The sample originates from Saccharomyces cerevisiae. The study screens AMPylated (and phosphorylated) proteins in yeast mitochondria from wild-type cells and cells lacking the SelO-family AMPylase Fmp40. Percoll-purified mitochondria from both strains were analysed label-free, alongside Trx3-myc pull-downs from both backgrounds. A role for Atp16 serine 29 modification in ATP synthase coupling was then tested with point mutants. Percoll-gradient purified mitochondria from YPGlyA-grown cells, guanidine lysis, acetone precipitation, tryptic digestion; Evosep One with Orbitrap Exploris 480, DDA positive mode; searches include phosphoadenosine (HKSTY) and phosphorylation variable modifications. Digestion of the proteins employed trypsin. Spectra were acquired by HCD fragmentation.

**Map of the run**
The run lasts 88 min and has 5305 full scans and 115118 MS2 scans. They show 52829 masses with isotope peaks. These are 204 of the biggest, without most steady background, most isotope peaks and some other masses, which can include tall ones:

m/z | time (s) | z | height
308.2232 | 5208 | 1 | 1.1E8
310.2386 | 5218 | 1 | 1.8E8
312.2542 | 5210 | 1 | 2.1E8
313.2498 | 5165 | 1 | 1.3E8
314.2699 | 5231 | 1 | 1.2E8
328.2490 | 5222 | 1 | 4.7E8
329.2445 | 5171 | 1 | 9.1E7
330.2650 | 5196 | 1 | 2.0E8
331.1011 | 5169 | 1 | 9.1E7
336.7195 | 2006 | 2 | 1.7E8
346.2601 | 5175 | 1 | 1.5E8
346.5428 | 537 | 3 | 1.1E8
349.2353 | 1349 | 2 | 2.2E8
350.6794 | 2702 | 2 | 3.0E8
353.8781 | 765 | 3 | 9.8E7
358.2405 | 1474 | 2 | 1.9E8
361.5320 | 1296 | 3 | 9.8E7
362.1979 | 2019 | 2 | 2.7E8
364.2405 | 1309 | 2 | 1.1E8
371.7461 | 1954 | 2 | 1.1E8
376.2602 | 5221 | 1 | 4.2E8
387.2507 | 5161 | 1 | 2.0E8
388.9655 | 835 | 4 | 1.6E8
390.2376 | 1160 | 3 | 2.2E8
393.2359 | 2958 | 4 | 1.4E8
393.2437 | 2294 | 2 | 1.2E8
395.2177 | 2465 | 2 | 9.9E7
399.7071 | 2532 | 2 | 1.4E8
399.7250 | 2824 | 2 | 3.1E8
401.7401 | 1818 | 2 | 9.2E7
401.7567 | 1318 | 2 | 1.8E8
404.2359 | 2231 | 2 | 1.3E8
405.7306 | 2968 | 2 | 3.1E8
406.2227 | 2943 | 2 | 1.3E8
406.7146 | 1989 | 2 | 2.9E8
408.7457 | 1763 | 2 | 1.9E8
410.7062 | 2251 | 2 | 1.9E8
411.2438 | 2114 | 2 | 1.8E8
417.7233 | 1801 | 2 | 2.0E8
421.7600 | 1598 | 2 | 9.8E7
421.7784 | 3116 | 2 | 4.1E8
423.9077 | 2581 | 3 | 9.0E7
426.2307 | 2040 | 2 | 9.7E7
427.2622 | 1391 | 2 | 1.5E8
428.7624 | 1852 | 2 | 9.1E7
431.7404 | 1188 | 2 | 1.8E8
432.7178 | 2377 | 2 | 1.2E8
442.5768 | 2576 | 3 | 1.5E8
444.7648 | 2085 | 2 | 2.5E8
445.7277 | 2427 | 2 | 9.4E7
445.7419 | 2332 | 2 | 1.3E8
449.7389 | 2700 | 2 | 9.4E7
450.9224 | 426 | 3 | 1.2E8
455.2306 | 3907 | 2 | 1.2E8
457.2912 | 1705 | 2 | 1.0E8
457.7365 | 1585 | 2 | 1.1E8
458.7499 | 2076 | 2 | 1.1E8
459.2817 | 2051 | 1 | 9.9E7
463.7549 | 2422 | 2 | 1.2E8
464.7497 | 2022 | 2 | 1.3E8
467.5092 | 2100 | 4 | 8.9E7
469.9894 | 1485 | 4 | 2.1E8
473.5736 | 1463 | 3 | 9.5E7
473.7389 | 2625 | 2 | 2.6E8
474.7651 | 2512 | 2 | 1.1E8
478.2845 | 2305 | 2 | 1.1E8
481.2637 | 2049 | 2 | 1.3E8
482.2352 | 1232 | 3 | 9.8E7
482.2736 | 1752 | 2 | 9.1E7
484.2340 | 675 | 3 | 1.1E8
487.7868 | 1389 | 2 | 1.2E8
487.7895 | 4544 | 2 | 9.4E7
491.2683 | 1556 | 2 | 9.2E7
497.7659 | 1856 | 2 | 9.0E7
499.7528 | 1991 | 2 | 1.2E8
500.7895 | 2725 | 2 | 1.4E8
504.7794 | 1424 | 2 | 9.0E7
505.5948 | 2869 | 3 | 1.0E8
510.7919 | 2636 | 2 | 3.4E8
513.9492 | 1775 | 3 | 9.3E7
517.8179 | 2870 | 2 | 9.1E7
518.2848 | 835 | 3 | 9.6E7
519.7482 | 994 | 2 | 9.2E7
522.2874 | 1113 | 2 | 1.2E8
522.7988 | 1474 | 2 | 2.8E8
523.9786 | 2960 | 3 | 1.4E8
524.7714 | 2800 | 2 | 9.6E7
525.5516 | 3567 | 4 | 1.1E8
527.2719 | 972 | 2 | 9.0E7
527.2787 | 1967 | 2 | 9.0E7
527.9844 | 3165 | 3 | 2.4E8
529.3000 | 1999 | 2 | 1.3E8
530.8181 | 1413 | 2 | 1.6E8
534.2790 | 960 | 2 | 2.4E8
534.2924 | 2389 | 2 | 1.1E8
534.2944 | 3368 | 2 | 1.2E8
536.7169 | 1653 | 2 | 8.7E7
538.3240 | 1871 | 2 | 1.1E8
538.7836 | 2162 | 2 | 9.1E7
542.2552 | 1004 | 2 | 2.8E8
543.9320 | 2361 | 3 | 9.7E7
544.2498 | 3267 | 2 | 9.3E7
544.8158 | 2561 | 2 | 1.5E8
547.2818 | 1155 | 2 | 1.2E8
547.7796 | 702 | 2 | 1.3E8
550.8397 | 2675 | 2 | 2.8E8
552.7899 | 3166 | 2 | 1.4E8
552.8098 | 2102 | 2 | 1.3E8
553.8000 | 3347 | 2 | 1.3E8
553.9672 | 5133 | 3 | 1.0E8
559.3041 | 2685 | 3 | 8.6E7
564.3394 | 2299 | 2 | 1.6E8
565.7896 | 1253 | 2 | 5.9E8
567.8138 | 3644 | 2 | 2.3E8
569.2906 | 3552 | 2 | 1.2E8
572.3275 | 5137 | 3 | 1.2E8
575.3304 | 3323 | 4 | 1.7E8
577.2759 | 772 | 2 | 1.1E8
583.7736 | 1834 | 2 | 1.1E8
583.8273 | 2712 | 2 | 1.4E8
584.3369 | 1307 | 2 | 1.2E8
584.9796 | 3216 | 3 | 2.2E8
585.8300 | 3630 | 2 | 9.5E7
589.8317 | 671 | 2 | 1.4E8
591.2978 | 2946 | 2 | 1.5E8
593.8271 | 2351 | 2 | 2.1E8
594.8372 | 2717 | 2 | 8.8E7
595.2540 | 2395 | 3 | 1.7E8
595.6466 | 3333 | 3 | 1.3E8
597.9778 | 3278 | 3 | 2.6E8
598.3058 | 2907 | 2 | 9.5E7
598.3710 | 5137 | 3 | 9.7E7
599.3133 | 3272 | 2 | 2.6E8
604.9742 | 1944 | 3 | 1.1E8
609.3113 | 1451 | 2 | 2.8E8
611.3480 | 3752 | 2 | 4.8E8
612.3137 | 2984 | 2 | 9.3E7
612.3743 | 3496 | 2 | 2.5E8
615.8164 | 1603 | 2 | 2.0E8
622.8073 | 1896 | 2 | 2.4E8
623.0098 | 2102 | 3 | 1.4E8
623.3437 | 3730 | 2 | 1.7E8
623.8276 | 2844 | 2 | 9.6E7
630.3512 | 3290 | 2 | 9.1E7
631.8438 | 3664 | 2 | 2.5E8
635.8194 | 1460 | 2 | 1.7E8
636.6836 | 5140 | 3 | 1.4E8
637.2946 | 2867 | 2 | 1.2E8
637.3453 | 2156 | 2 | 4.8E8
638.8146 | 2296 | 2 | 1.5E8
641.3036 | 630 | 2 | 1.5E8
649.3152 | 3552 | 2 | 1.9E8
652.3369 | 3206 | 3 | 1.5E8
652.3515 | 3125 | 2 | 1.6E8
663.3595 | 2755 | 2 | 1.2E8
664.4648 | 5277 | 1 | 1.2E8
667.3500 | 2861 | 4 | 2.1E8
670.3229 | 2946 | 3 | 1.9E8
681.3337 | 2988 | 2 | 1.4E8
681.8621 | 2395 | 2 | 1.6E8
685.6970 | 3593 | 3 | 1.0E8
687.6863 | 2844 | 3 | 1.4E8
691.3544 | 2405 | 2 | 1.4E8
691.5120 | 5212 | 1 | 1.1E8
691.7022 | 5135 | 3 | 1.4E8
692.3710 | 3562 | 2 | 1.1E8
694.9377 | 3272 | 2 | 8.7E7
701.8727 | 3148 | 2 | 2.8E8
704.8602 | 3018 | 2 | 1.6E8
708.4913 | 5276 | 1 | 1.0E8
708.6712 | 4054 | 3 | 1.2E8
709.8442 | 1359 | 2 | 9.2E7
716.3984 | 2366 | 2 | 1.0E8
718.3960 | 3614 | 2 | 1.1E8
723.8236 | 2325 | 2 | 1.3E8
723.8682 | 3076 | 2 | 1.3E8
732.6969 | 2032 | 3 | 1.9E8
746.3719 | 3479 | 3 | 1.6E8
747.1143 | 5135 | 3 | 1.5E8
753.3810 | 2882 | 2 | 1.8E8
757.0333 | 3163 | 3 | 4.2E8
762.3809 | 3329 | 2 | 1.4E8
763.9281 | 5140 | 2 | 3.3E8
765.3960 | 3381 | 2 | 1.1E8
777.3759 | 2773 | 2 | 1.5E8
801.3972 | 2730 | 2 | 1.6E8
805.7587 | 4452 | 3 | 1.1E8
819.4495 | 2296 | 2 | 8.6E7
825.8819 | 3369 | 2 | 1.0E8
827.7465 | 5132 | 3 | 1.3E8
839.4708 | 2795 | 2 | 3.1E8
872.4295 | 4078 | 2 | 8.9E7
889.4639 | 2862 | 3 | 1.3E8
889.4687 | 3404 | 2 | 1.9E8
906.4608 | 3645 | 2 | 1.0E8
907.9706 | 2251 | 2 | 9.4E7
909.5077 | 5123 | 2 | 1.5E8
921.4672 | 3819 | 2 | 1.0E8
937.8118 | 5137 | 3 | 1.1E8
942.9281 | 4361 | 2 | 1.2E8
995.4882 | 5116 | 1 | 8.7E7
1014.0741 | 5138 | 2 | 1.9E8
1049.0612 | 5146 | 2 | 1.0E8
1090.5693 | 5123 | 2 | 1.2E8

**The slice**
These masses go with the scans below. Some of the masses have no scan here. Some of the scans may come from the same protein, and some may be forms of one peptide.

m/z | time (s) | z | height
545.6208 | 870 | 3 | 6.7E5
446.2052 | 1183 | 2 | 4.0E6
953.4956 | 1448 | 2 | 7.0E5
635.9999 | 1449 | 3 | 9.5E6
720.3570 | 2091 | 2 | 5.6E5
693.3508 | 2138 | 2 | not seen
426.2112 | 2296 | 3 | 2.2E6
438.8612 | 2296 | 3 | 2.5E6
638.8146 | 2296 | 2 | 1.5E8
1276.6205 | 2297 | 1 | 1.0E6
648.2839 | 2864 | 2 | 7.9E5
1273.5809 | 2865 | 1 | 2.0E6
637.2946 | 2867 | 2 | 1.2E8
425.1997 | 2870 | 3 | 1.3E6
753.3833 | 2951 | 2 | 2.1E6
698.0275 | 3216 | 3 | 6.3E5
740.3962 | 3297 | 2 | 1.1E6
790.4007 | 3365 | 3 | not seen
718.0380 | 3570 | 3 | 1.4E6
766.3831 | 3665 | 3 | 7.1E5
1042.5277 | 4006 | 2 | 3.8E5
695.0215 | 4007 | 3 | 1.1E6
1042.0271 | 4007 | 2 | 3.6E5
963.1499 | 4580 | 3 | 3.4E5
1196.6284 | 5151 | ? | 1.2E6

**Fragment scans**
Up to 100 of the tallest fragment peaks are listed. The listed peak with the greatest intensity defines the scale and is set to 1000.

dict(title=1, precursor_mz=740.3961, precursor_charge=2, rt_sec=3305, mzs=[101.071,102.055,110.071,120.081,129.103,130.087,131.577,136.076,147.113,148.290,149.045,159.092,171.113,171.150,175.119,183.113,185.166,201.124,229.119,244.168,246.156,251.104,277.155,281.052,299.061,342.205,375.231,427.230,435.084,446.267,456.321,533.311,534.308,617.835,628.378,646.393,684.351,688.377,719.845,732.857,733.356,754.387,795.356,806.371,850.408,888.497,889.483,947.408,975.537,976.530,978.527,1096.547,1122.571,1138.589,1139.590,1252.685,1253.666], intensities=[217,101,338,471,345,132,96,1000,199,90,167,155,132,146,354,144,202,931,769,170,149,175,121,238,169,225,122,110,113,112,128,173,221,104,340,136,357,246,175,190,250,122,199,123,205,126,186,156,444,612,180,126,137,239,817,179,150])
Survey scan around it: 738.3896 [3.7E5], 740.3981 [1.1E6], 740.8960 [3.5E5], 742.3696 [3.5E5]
Suggested sequence: DILYSNQISSLAR - secure, 99%
Peaks accounted for: imm. Q at 101.071, imm. Y at 136.076, y1 at 175.119, a2 at 201.124, b2 at 229.119, y2 at 246.156, b3 at 342.205, y4 at 446.267, y5 at 533.311, y11-NH3 2+ at 617.835, y6-H2O at 628.378, y6 at 646.393, y8 at 888.497, y9 at 975.537, y10 at 1138.589

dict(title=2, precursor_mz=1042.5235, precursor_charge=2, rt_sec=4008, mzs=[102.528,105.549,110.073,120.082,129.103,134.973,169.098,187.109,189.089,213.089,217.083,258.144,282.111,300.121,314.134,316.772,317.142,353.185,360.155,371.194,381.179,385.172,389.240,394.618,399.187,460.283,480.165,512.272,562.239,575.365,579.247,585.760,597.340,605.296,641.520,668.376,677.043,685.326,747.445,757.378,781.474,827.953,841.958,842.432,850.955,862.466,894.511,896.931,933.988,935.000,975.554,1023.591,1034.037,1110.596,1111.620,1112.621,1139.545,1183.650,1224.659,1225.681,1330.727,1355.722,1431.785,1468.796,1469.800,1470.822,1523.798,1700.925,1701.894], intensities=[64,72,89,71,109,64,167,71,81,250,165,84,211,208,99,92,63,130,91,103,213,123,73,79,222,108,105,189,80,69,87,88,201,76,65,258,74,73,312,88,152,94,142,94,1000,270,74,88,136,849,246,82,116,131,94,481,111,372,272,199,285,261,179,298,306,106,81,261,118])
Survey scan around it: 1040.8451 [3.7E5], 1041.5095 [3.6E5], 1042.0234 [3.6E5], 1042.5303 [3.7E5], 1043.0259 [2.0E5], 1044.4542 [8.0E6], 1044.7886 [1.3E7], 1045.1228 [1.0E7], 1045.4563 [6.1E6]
Suggested sequence: SEPDSVLMNSEILAHAIEK isolated at M+1 - secure, 99%
Peaks accounted for: imm. H at 110.073, y1-H2O at 129.103, a2 at 189.089, b2 at 217.083, y2-H2O at 258.144, int. PDS-H2O at 282.111, int. PDS at 300.121, b3 at 314.134, y3 at 389.240, int. PDSV at 399.187, y4 at 460.283, int. PDSVL at 512.272, y5 at 597.340, y6 at 668.376, y15 2+ at 827.953, y17 2+ at 933.988, y9 at 1023.591, y10 at 1110.596, y11 at 1224.659, y12 at 1355.722, y13 at 1468.796, y13 M+1 at 1469.800

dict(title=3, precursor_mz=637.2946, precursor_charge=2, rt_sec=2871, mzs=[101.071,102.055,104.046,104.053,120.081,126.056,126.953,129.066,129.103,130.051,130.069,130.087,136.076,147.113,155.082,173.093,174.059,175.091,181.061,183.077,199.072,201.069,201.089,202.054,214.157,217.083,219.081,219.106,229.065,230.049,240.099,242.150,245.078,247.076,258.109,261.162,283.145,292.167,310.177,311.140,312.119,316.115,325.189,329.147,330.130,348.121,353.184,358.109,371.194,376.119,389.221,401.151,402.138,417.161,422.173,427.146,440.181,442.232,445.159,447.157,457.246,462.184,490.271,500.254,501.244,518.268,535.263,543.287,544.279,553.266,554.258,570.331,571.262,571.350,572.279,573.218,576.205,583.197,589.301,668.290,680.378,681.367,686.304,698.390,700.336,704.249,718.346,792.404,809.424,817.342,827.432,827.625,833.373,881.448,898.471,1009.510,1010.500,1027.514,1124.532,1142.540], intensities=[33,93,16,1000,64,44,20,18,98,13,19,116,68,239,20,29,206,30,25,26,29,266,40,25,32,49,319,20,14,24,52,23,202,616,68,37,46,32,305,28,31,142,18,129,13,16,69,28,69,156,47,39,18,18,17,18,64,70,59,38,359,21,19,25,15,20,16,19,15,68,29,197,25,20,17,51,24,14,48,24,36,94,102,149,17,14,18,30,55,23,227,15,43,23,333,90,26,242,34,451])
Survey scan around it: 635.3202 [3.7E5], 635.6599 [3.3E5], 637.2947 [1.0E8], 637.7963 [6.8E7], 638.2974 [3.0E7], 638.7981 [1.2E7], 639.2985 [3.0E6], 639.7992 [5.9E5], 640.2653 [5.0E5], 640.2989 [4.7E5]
Suggested sequence: MDEAEQLFYK - secure, 99%
Peaks accounted for: imm. Q at 101.071, imm. E at 102.055, imm. M at 104.053, imm. F at 120.081, y1-H2O at 129.103, y1-NH3 at 130.087, imm. Y at 136.076, y1 at 147.113, int. EA-CO at 173.093, int. EA-H2O at 183.077, int. EA at 201.089, int. QL-CO at 214.157, int. DE-CO at 217.083, a2 at 219.081, b2-H2O at 229.065, int. EQ-H2O at 240.099, int. QL at 242.150, int. DE at 245.078, b2 at 247.076, int. EQ at 258.109, int. LF at 261.162, int. FY-CO at 283.145, y2-H2O at 292.167, y2 at 310.177, int. FY at 311.140, int. EAE-H2O at 312.119, int. DEA at 316.115, int. AEQ at 329.147, int. EAE at 330.130, a3 at 348.121, int. EQL-H2O at 353.184, b3-H2O at 358.109, int. EQL at 371.194, b3 at 376.119, int. QLF at 389.221, int. AEQL at 442.232, int. DEAE at 445.159, b4 at 447.157, y3 at 457.246, y4 at 570.331, b5 at 576.205, y5-NH3 at 681.367, y5 at 698.390, y6-H2O at 809.424, b7 at 817.342, y6 at 827.432, y7-NH3 at 881.448, y7 at 898.471, y8-H2O at 1009.510, y8 at 1027.514, y9-H2O at 1124.532, y9 at 1142.540

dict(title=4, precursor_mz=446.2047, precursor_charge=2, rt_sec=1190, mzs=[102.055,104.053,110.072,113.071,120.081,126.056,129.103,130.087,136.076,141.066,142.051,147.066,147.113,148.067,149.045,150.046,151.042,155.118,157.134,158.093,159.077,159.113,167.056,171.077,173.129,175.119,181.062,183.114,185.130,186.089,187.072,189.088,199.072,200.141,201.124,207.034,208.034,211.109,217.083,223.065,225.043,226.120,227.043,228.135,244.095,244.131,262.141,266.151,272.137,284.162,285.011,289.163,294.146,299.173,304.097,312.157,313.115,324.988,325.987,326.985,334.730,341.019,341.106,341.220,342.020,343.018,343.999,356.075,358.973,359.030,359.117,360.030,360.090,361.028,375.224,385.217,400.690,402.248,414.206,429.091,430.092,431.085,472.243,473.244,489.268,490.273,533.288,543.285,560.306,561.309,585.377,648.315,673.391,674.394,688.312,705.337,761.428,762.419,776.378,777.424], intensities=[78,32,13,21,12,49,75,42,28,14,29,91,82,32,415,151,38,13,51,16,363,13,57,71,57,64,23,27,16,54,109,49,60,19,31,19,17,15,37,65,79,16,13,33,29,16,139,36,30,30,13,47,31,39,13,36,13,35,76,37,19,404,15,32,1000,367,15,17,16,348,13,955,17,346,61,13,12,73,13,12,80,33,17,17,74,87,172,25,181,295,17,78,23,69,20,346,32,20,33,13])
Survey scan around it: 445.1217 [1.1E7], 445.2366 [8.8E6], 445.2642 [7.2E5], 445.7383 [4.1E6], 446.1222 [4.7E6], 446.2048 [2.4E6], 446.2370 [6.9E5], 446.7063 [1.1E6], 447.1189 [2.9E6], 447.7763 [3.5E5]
Suggested sequence: N[Deamidated]AGDMINR - secure, 99%
Peaks accounted for: imm. M at 104.053, y1-NH3 at 158.093, a2 at 159.077, y1 at 175.119, b2 at 187.072, b3 at 244.095, y2-NH3 at 272.137, y2 at 289.163, b4 at 359.117, y3-NH3 at 385.217, y3 at 402.248, y4 at 533.288, y5 at 648.315, y6-NH3 at 688.312, y6 at 705.337, y7 at 776.378

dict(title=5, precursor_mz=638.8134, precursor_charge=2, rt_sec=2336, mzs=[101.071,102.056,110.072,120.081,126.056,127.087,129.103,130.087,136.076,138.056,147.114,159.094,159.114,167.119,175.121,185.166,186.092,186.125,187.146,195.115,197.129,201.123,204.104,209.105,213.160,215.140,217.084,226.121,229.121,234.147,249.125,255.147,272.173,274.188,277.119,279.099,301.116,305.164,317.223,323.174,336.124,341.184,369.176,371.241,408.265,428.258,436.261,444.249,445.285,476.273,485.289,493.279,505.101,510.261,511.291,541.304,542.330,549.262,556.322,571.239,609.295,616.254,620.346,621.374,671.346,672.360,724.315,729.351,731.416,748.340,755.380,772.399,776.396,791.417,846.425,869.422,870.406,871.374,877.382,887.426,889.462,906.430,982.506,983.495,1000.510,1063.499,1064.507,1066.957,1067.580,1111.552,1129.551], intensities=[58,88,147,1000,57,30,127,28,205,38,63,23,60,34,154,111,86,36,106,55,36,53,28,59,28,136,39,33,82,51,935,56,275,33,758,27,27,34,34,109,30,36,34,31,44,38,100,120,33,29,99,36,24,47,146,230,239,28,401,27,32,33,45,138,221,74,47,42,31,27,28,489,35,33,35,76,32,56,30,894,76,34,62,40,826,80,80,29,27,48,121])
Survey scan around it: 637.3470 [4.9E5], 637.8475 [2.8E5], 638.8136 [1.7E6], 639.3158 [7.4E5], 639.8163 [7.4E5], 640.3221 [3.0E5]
Suggested sequence: FEIDTDANVPR - secure, 99%
Peaks accounted for: imm. E at 102.056, imm. F at 120.081, y1 at 175.121, int. VP at 197.129, int. ID-CO at 201.123, int. DT at 217.084, int. ID at 229.121, a2 at 249.125, y2-NH3 at 255.147, y2 at 272.173, b2 at 277.119, int. DAN at 301.116, y3 at 371.241, y4 at 485.289, y5 at 556.322, y6 at 671.346, y7 at 772.399, y8-H2O at 869.422, y8-NH3 at 870.406, y8 at 887.426, y9-H2O at 982.506, y9 at 1000.510, y10-H2O at 1111.552, y10 at 1129.551

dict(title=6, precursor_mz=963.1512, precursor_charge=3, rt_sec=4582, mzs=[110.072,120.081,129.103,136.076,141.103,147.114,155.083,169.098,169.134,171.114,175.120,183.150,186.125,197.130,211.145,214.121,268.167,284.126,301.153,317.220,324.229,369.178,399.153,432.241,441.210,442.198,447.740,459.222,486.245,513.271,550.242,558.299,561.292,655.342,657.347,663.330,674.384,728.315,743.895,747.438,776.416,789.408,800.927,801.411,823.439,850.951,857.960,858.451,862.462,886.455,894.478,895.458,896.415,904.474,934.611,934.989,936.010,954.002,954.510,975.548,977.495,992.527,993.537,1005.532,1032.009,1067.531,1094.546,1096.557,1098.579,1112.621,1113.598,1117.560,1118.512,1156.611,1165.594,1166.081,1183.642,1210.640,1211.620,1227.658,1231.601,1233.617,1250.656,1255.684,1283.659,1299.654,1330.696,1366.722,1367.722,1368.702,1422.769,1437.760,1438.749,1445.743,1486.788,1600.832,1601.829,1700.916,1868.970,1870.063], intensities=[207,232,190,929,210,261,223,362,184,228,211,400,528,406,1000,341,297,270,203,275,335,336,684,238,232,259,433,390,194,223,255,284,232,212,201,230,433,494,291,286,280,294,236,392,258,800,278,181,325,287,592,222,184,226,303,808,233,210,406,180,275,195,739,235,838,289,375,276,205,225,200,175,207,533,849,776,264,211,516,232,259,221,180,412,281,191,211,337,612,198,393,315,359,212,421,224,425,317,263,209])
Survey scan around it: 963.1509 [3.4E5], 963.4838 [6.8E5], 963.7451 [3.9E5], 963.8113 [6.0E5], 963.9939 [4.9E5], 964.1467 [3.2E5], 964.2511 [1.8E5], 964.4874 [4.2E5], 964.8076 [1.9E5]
Suggested sequence: VASSNVPVAPYEEVITHGFTLDEN[Deamidated]GLK - secure, 98%
Peaks accounted for: imm. H at 110.072, imm. F at 120.081, y1-H2O at 129.103, imm. Y at 136.076, y1 at 147.114, b2 at 171.114, int. PVA at 268.167, int. SNV at 301.153, y3 at 317.220, y4 at 432.241, b5-H2O at 441.210, b5-NH3 at 442.198, b5 at 459.222, b6 at 558.299, y5 at 561.292, b7 at 655.342, y7 at 789.408, y18 2+ at 1032.009, y19 2+ at 1067.531, y10 at 1094.546, y21 2+ at 1165.594, y11 at 1231.601, y13 at 1445.743

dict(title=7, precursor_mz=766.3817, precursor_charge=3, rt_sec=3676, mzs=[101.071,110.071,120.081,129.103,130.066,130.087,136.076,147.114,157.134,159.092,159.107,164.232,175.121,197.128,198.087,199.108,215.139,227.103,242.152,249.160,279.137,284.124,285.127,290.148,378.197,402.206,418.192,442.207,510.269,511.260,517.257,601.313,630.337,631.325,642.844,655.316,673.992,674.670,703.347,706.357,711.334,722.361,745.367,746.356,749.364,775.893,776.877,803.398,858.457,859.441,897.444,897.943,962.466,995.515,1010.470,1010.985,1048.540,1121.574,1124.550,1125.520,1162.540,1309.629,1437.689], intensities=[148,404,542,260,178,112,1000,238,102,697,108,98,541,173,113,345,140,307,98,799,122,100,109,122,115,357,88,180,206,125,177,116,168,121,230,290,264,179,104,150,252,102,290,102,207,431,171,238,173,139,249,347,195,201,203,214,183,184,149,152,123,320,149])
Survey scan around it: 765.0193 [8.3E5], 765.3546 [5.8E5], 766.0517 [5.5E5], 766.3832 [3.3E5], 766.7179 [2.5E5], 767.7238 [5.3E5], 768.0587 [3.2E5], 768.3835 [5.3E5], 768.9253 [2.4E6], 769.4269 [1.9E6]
Suggested sequence: YIPEGWLQGQEHIDINPMR isolated at M+1 - secure, 99%
Peaks accounted for: imm. Q at 101.071, imm. H at 110.071, imm. Y at 136.076, imm. W at 159.092, y1 at 175.121, int. PE-CO at 199.108, int. PE at 227.103, int. LQ at 242.152, a2 at 249.160, int. PEG at 284.124, y4 at 517.257, y5 at 630.337, y11 2+ at 655.316, y17 3+ at 673.992, b12-NH3 2+ at 711.334, y6 at 745.367, b6 at 746.356, y13 2+ at 775.893, y7 at 858.457, b7 at 859.441, y15 2+ at 897.444, y15 2+ M+1 at 897.943, y8 at 995.515, y17 2+ at 1010.470, y9 at 1124.550, y11 at 1309.629, y12 at 1437.689

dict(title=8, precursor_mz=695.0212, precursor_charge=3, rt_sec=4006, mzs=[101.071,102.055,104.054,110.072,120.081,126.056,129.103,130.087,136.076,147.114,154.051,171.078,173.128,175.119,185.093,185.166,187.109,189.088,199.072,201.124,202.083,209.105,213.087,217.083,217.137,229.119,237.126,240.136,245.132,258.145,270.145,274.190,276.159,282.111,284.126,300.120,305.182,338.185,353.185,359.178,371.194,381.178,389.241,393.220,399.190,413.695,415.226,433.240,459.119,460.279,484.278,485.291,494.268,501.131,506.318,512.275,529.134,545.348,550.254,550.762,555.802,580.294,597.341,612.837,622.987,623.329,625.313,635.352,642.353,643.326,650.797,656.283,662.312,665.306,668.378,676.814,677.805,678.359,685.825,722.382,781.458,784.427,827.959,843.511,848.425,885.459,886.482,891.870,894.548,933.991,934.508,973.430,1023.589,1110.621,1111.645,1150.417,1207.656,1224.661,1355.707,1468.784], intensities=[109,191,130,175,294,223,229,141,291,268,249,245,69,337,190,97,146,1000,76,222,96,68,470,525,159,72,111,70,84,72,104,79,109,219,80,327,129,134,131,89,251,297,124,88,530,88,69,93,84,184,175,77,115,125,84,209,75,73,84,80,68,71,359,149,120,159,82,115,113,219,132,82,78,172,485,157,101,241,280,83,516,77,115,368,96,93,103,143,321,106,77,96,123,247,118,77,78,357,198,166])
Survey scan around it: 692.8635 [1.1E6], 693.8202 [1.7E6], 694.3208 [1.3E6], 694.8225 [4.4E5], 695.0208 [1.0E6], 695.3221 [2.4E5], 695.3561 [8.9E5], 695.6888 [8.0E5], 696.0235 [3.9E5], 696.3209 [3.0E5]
Suggested sequence: SEPDSVLMNSEILAHAIEK - secure, 99%
Peaks accounted for: imm. E at 102.055, imm. M at 104.054, imm. H at 110.072, y1-H2O at 129.103, y1-NH3 at 130.087, y1 at 147.114, a2 at 189.088, b2-H2O at 199.072, b2 at 217.083, y2-H2O at 258.145, y2 at 276.159, int. PDS-H2O at 282.111, int. PDS at 300.120, int. LMN at 359.178, y3 at 389.241, int. PDSV at 399.190, y4 at 460.279, int. PDSVL at 512.275, y5 at 597.341, y11 2+ at 612.837, y6 at 668.378, y12 2+ at 678.359, y7 at 781.458, y14 2+ at 784.427, y15 2+ at 827.959, y16 2+ at 885.459, y8 at 894.548, y17 2+ at 933.991, b9 at 973.430, y9 at 1023.589, y10 at 1110.621, y11-NH3 at 1207.656, y11 at 1224.661, y12 at 1355.707, y13 at 1468.784

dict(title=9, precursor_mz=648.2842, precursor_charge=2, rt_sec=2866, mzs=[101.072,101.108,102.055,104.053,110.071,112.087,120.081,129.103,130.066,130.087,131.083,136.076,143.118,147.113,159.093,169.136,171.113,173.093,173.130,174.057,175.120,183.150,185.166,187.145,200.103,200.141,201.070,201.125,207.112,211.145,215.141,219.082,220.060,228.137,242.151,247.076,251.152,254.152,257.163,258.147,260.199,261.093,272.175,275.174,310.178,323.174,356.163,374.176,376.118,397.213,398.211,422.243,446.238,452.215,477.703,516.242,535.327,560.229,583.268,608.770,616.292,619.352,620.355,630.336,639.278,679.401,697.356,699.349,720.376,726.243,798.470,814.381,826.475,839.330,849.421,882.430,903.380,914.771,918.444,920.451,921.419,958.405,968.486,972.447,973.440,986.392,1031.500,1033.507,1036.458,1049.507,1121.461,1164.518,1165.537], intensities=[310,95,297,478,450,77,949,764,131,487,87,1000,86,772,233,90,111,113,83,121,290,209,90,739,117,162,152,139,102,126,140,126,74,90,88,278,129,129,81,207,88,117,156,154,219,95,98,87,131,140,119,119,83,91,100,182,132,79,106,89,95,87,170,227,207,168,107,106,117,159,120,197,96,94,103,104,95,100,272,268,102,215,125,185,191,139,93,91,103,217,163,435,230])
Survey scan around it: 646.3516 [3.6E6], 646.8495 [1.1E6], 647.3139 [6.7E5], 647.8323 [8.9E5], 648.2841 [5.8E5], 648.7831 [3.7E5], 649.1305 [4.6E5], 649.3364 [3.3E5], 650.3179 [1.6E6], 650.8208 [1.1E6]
Against scan 3, this peptide measures about 21.98 Da heavier. Shared peaks include scan 3's b2, b3, y1 and y2. Moved by the same mass: that scan's b7 to 839.330, y6 to 849.421, y7 to 920.451, y8 to 1049.507, y9 to 1164.518.
Suggested sequence: MDEAEQLFYK + a sodium ion in place of a proton (+21.982 Da) (site open) - probable, 90%
Peaks accounted for: imm. Q at 101.072, imm. K at 101.108, imm. E at 102.055, imm. M at 104.053, imm. F at 120.081, y1-H2O at 129.103, y1-NH3 at 130.087, imm. Y at 136.076, y1 at 147.113, a2 at 219.082, b2 at 247.076, y2 at 310.178, b3 at 376.118, y7-NH3 2+ at 452.215, y8-H2O 2+ at 516.242, p-H2O 2+ at 639.278, b6 at 726.243, b7 at 839.330, y6 at 849.421, y7 at 920.451, a8 at 958.405, b8 at 986.392, y8-H2O at 1031.500, y8 at 1049.507, y9 at 1164.518

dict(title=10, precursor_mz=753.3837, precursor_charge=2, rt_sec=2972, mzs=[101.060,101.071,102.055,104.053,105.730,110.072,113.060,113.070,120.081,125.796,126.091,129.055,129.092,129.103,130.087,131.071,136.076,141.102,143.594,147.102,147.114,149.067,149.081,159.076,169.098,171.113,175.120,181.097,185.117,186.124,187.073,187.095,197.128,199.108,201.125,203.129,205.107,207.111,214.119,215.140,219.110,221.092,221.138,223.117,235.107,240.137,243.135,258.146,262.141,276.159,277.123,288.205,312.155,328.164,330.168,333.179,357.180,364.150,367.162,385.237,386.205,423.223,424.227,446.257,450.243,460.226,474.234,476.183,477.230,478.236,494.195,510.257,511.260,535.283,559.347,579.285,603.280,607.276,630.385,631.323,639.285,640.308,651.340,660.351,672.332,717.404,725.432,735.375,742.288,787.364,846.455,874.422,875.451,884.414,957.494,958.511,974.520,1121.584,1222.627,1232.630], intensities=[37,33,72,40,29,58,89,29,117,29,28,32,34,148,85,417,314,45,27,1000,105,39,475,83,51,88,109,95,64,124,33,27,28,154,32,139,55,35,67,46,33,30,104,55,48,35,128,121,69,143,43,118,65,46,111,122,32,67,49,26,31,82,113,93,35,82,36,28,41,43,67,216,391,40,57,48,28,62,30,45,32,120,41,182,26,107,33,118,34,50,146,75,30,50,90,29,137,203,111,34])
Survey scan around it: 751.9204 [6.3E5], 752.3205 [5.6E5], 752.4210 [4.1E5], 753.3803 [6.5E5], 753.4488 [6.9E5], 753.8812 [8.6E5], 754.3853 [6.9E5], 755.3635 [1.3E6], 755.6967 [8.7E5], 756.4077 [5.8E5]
Suggested sequence: DAPTFQESALIADK - secure, 99%
Peaks accounted for: imm. Q at 101.071, imm. E at 102.055, imm. F at 120.081, y1-H2O at 129.103, y1-NH3 at 130.087, y1 at 147.114, a2 at 159.076, b2 at 187.073, y2 at 262.141, y3 at 333.179, b4-H2O at 367.162, y4 at 446.257, int. PTFQ at 474.234, y5 at 559.347, int. PTFQE at 603.280, y6 at 630.385, y12-H2O 2+ at 651.340, y12 2+ at 660.351, y7 at 717.404, y8 at 846.455, y9-NH3 at 957.494, y9 at 974.520, y10 at 1121.584, y11 at 1222.627

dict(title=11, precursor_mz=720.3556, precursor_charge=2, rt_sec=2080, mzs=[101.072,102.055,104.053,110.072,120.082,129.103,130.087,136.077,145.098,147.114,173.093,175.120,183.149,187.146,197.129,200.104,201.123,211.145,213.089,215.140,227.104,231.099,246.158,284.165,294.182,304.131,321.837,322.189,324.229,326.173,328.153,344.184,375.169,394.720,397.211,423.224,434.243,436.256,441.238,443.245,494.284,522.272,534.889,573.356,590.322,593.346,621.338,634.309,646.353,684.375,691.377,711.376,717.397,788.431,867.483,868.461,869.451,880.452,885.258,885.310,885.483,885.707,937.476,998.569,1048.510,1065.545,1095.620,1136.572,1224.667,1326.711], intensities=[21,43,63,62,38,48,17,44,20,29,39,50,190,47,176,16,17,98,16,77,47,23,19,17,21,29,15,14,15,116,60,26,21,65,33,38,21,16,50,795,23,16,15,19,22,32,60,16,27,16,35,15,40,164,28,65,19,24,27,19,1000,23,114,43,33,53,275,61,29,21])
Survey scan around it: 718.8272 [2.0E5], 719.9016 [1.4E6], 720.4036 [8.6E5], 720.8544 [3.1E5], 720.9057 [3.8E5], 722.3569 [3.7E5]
Suggested sequence: TAMAQGYAAEISAR - probable, 90%
Peaks accounted for: imm. Q at 101.072, imm. E at 102.055, imm. M at 104.053, imm. Y at 136.077, a2 at 145.098, b2 at 173.093, y1 at 175.120, y2 at 246.158, b3 at 304.131, b4 at 375.169, y12 2+ at 634.309, y6 at 646.353, y7 at 717.397, y8 at 880.452, y9 at 937.476, y10-NH3 at 1048.510, y10 at 1065.545, y11 at 1136.572

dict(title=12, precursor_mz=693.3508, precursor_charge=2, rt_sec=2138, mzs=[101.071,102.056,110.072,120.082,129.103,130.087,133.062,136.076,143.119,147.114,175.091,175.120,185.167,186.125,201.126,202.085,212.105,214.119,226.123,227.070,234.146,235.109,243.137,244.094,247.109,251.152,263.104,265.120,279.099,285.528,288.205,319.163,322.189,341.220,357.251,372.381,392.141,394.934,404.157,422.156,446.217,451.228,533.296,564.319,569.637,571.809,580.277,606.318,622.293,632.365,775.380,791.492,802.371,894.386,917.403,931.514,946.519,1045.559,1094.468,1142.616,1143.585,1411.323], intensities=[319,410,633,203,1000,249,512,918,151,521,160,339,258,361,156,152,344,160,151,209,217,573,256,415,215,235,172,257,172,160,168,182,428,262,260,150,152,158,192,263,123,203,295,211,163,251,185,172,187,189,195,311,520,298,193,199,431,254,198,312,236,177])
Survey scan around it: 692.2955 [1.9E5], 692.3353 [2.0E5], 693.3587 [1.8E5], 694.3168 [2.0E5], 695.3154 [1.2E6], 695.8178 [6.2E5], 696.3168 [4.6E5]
Suggested sequence: DQPNADIVTIGDK - secure, 99%
Peaks accounted for: imm. Q at 101.071, y1-H2O at 129.103, y1-NH3 at 130.087, y1 at 147.114, b2-NH3 at 227.070, b2 at 244.094, y3 at 319.163, y5 at 533.296, y11 2+ at 571.809, y6 at 632.365, y9 at 931.514, y10 at 1045.559, y11 at 1142.616

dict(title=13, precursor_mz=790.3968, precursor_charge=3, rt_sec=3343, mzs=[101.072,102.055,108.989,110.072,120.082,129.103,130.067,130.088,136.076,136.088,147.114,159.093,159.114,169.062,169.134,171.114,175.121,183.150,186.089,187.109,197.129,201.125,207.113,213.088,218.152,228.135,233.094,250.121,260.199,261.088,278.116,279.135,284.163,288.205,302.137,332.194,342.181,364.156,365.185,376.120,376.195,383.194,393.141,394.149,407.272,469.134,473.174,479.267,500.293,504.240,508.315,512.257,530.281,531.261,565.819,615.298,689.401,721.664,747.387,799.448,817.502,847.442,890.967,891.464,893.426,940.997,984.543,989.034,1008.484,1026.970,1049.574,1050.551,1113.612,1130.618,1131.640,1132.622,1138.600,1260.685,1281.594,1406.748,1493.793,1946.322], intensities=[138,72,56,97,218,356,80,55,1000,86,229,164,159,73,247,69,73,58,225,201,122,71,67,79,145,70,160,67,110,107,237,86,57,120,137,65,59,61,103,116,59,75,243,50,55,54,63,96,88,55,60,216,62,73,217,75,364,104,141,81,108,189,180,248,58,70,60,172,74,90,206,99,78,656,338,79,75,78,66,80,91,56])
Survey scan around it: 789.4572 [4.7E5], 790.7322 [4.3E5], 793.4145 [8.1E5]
Suggested sequence: YNDPVSSLSFEPSEKPIFNAK - secure, 99%
Peaks accounted for: imm. E at 102.055, imm. F at 120.082, y1-H2O at 129.103, y1-NH3 at 130.088, imm. Y at 136.076, y1 at 147.114, int. VS-CO at 159.114, int. PV-CO at 169.134, int. NA at 186.089, int. VS at 187.109, int. PV at 197.129, y2-NH3 at 201.125, int. DP at 213.088, y2 at 218.152, a2 at 250.121, b2-NH3 at 261.088, b2 at 278.116, int. PVS at 284.163, y3 at 332.194, int. SFE at 364.156, b3-NH3 at 376.120, b3 at 393.141, b4-NH3 at 473.174, y4 at 479.267, y10 2+ at 565.819, y6 at 689.401, y13 2+ at 747.387, y7 at 817.502, y15 2+ at 847.442, y16 2+ at 890.967, y16 2+ M+1 at 891.464, y18 2+ at 989.034, y10-NH3 at 1113.612, y10 at 1130.618, y12 at 1406.748, y13 at 1493.793

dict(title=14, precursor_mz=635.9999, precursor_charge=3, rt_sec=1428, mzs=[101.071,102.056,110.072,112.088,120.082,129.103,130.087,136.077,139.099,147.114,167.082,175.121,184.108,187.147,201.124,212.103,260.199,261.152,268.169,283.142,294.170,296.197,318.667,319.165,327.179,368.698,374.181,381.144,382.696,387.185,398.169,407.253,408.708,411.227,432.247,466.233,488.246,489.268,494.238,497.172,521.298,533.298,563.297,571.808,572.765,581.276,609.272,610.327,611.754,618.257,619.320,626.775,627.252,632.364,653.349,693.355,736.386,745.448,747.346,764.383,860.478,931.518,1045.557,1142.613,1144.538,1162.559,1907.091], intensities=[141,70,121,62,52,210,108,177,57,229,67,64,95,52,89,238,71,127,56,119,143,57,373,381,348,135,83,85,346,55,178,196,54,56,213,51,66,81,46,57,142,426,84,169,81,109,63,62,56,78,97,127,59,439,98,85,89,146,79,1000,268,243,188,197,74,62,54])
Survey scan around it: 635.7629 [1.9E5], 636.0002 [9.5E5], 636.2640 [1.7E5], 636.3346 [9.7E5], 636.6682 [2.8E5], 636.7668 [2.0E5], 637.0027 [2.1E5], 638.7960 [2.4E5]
Relative to scan 12, this peptide measures about 520.29 Da heavier. The peaks in common include scan 12's y1, y3, y5, y6, y9, y10, y11 and y11 2+. Moved by the same mass: scan 12's b2 to 764.383 (b6 here).
Suggested sequence: RHLNDQPNADIVTIGDK - secure, 99%
Peaks accounted for: imm. Q at 101.071, imm. H at 110.072, imm. R-NH3 at 112.088, y1-H2O at 129.103, y1-NH3 at 130.087, y1 at 147.114, int. PN-CO at 184.108, int. VT at 201.124, int. PN at 212.103, b4 2+ at 261.152, int. PNA at 283.142, b2 at 294.170, b5 2+ at 318.667, y3 at 319.165, b6-NH3 2+ at 374.181, b6 2+ at 382.696, int. PNAD at 398.169, b3 at 407.253, y4 at 432.247, b8 2+ at 488.246, b4 at 521.298, y5 at 533.298, y11-NH3 2+ at 563.297, y11 2+ at 571.808, b10-NH3 2+ at 572.765, b10 2+ at 581.276, int. PNADIV at 610.327, y6 at 632.364, y13 2+ at 693.355, a6 at 736.386, y7 at 745.448, b6-NH3 at 747.346, b6 at 764.383, y8 at 860.478, y9 at 931.518, y10 at 1045.557, y11 at 1142.613, b10-NH3 at 1144.538

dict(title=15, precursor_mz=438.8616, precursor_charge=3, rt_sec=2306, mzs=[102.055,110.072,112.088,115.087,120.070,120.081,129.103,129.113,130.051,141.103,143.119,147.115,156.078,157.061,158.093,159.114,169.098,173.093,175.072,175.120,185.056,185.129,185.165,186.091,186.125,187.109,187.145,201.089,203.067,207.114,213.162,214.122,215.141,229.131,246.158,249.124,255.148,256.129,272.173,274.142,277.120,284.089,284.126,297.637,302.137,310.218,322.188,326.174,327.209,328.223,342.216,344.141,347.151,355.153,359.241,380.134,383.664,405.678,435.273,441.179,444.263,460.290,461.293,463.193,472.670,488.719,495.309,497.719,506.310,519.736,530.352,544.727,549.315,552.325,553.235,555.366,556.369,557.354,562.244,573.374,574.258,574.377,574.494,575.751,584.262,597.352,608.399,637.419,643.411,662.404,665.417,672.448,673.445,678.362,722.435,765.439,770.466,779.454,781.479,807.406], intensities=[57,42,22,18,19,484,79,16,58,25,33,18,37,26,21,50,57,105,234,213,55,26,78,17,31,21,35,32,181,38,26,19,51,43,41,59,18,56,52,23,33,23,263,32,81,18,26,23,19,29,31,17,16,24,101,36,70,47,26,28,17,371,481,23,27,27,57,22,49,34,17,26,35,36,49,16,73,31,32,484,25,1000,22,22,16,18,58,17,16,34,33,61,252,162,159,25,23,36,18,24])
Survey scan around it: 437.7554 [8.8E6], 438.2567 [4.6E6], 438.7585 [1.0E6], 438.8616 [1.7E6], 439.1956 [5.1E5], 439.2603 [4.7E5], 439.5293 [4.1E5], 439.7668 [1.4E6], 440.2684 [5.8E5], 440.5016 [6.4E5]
Suggested sequence: FEIDTDANVPR and a calcium ion in place of two protons (+37.947 Da), position not fixed by the fragments - uncertain, 40%; something else - uncertain, 60%
Peaks accounted for: imm. E at 102.055, imm. R-NH3 at 112.088, imm. F at 120.081, imm. R at 129.113, y1-NH3 at 158.093, y1 at 175.120, y3 2+ at 186.125, a2 at 249.124, y2-NH3 at 255.148, y2 at 272.173, b2 at 277.120, y6 2+ at 355.153, y7 2+ at 405.678, y8 2+ at 463.193, y9 2+ at 519.736, y10 2+ at 584.262

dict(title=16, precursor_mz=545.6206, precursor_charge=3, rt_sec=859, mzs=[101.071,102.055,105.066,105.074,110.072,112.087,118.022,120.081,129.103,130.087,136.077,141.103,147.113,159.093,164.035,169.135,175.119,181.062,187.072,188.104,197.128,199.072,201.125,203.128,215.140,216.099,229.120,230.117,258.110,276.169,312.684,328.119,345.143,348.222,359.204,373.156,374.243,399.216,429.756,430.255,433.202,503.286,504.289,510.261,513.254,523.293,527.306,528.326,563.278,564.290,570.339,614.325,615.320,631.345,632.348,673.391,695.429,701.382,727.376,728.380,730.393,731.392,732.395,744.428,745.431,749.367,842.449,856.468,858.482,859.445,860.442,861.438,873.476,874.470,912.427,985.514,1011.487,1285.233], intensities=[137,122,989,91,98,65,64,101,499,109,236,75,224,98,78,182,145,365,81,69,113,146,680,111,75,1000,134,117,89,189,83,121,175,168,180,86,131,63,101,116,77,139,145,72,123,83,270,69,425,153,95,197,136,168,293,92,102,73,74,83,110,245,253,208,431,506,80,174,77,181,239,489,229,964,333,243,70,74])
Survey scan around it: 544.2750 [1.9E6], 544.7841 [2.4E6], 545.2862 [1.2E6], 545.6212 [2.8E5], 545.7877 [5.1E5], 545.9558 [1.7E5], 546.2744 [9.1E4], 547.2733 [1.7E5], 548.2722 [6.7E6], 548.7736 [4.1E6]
Suggested sequence: RQNKPVYWGTETR - secure, 99%
Peaks accounted for: imm. Q at 101.071, imm. E at 102.055, imm. R-NH3 at 112.087, imm. Y at 136.077, imm. W at 159.093, y1 at 175.119, y2 at 276.169, b5 2+ at 312.684, b3 at 399.216, b4 at 527.306, y5 at 563.278, y6 at 749.367, y7 at 912.427, y8 at 1011.487
Probable second peptide in the scan: SQELQENIK [z=2] - y1 at 147.113, b2 at 216.099, b3 at 345.143, y3 at 374.243, y4 at 503.286, y5 at 631.345, y6 at 744.428, y7 at 873.476

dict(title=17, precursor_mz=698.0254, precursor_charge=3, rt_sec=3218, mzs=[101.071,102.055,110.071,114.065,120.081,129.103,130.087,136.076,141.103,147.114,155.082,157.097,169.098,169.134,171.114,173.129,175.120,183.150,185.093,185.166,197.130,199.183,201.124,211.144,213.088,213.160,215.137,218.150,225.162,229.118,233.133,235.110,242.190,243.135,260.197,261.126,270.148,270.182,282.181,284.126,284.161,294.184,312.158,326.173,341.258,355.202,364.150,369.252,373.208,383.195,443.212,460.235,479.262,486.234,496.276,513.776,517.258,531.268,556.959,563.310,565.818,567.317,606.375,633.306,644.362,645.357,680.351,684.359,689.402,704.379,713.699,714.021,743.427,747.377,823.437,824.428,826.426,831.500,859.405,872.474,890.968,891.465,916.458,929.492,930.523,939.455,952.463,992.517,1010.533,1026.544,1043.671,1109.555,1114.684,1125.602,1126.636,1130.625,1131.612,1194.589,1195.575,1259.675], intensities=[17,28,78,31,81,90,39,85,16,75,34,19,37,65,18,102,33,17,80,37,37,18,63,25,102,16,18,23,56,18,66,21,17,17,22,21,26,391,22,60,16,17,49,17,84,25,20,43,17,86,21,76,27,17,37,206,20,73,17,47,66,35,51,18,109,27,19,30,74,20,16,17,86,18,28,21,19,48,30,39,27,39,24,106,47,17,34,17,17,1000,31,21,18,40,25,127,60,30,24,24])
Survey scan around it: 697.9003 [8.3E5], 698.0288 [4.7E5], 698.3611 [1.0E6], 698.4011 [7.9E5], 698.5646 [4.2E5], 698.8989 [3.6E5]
Against scan 13, the neutral mass is about 277.11 Da lighter. Shared peaks include scan 13's y1, y2, y4, y6, y10, y10 2+ and y16 2+.
Suggested sequence: DPVSSLSFEPSEKPIFNAK - secure, 99%
Peaks accounted for: imm. E at 102.055, imm. F at 120.081, y1-H2O at 129.103, y1-NH3 at 130.087, y1 at 147.114, a2 at 185.093, y2-NH3 at 201.124, b2 at 213.088, y2 at 218.150, a3 at 284.161, b3 at 312.158, y4 at 479.262, y10 2+ at 565.818, y6 at 689.402, y16 2+ at 890.968, y16 2+ M+1 at 891.465, y10 at 1130.625, y11 at 1259.675

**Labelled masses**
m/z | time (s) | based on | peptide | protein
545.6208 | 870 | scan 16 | RQNKPVYWGTETR | ISM1
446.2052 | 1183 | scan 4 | N[Deamidated]AGDMINR | ATP3
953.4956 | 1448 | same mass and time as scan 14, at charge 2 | RHLNDQPNADIVTIGDK | ATP3
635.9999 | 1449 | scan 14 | RHLNDQPNADIVTIGDK | ATP3
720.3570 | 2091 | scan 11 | TAMAQGYAAEISAR | ATP3
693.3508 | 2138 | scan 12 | DQPNADIVTIGDK | ATP3
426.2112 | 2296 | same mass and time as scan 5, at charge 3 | FEIDTDANVPR | ATP3
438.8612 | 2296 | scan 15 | FEIDTDANVPR, carrying a calcium ion in place of two protons (+37.947 Da) at an undetermined site (only a guess) | ATP3, if the peptide is right
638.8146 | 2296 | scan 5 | FEIDTDANVPR | ATP3
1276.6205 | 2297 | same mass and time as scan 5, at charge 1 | FEIDTDANVPR | ATP3
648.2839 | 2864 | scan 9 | MDEAEQLFYK, carrying a sodium ion in place of a proton (+21.982 Da) at an undetermined site | ATP3
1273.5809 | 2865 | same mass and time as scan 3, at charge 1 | MDEAEQLFYK | ATP3
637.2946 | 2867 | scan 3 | MDEAEQLFYK | ATP3
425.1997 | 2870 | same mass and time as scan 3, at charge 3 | MDEAEQLFYK | ATP3
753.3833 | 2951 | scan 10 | DAPTFQESALIADK | ATP3
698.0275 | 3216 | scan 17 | DPVSSLSFEPSEKPIFNAK | ATP3
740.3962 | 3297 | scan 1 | DILYSNQISSLAR | ISM1
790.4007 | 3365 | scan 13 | YNDPVSSLSFEPSEKPIFNAK | ATP3
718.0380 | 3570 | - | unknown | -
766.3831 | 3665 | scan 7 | YIPEGWLQGQEHIDINPMR isolated at M+1 | ISM1
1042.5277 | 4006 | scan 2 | SEPDSVLMNSEILAHAIEK isolated at M+1 | ISM1
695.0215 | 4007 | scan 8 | SEPDSVLMNSEILAHAIEK | ISM1
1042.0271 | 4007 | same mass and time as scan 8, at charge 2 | SEPDSVLMNSEILAHAIEK | ISM1
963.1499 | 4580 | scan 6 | VASSNVPVAPYEEVITHGFTLDEN[Deamidated]GLK | ISM1
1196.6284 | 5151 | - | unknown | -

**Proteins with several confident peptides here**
- Scans 1, 2, 6, 7, 8 and 16: 5 peptides of Isoleucine--tRNA ligase, mitochondrial (ISM1, P48526). These scans cover residues 217-229, 532-550, 642-668, 806-818 and 850-868 of its 1002 residues.
- Scans 3, 4, 5, 9, 10, 11, 12, 13, 14 and 17: 9 peptides of ATP synthase subunit gamma, mitochondrial (ATP3, P38077). These scans cover residues 77-86, 130-146, 169-182, 199-219, 230-240, 253-266 and 276-283 of its 311 residues. Scan 15 may belong here too.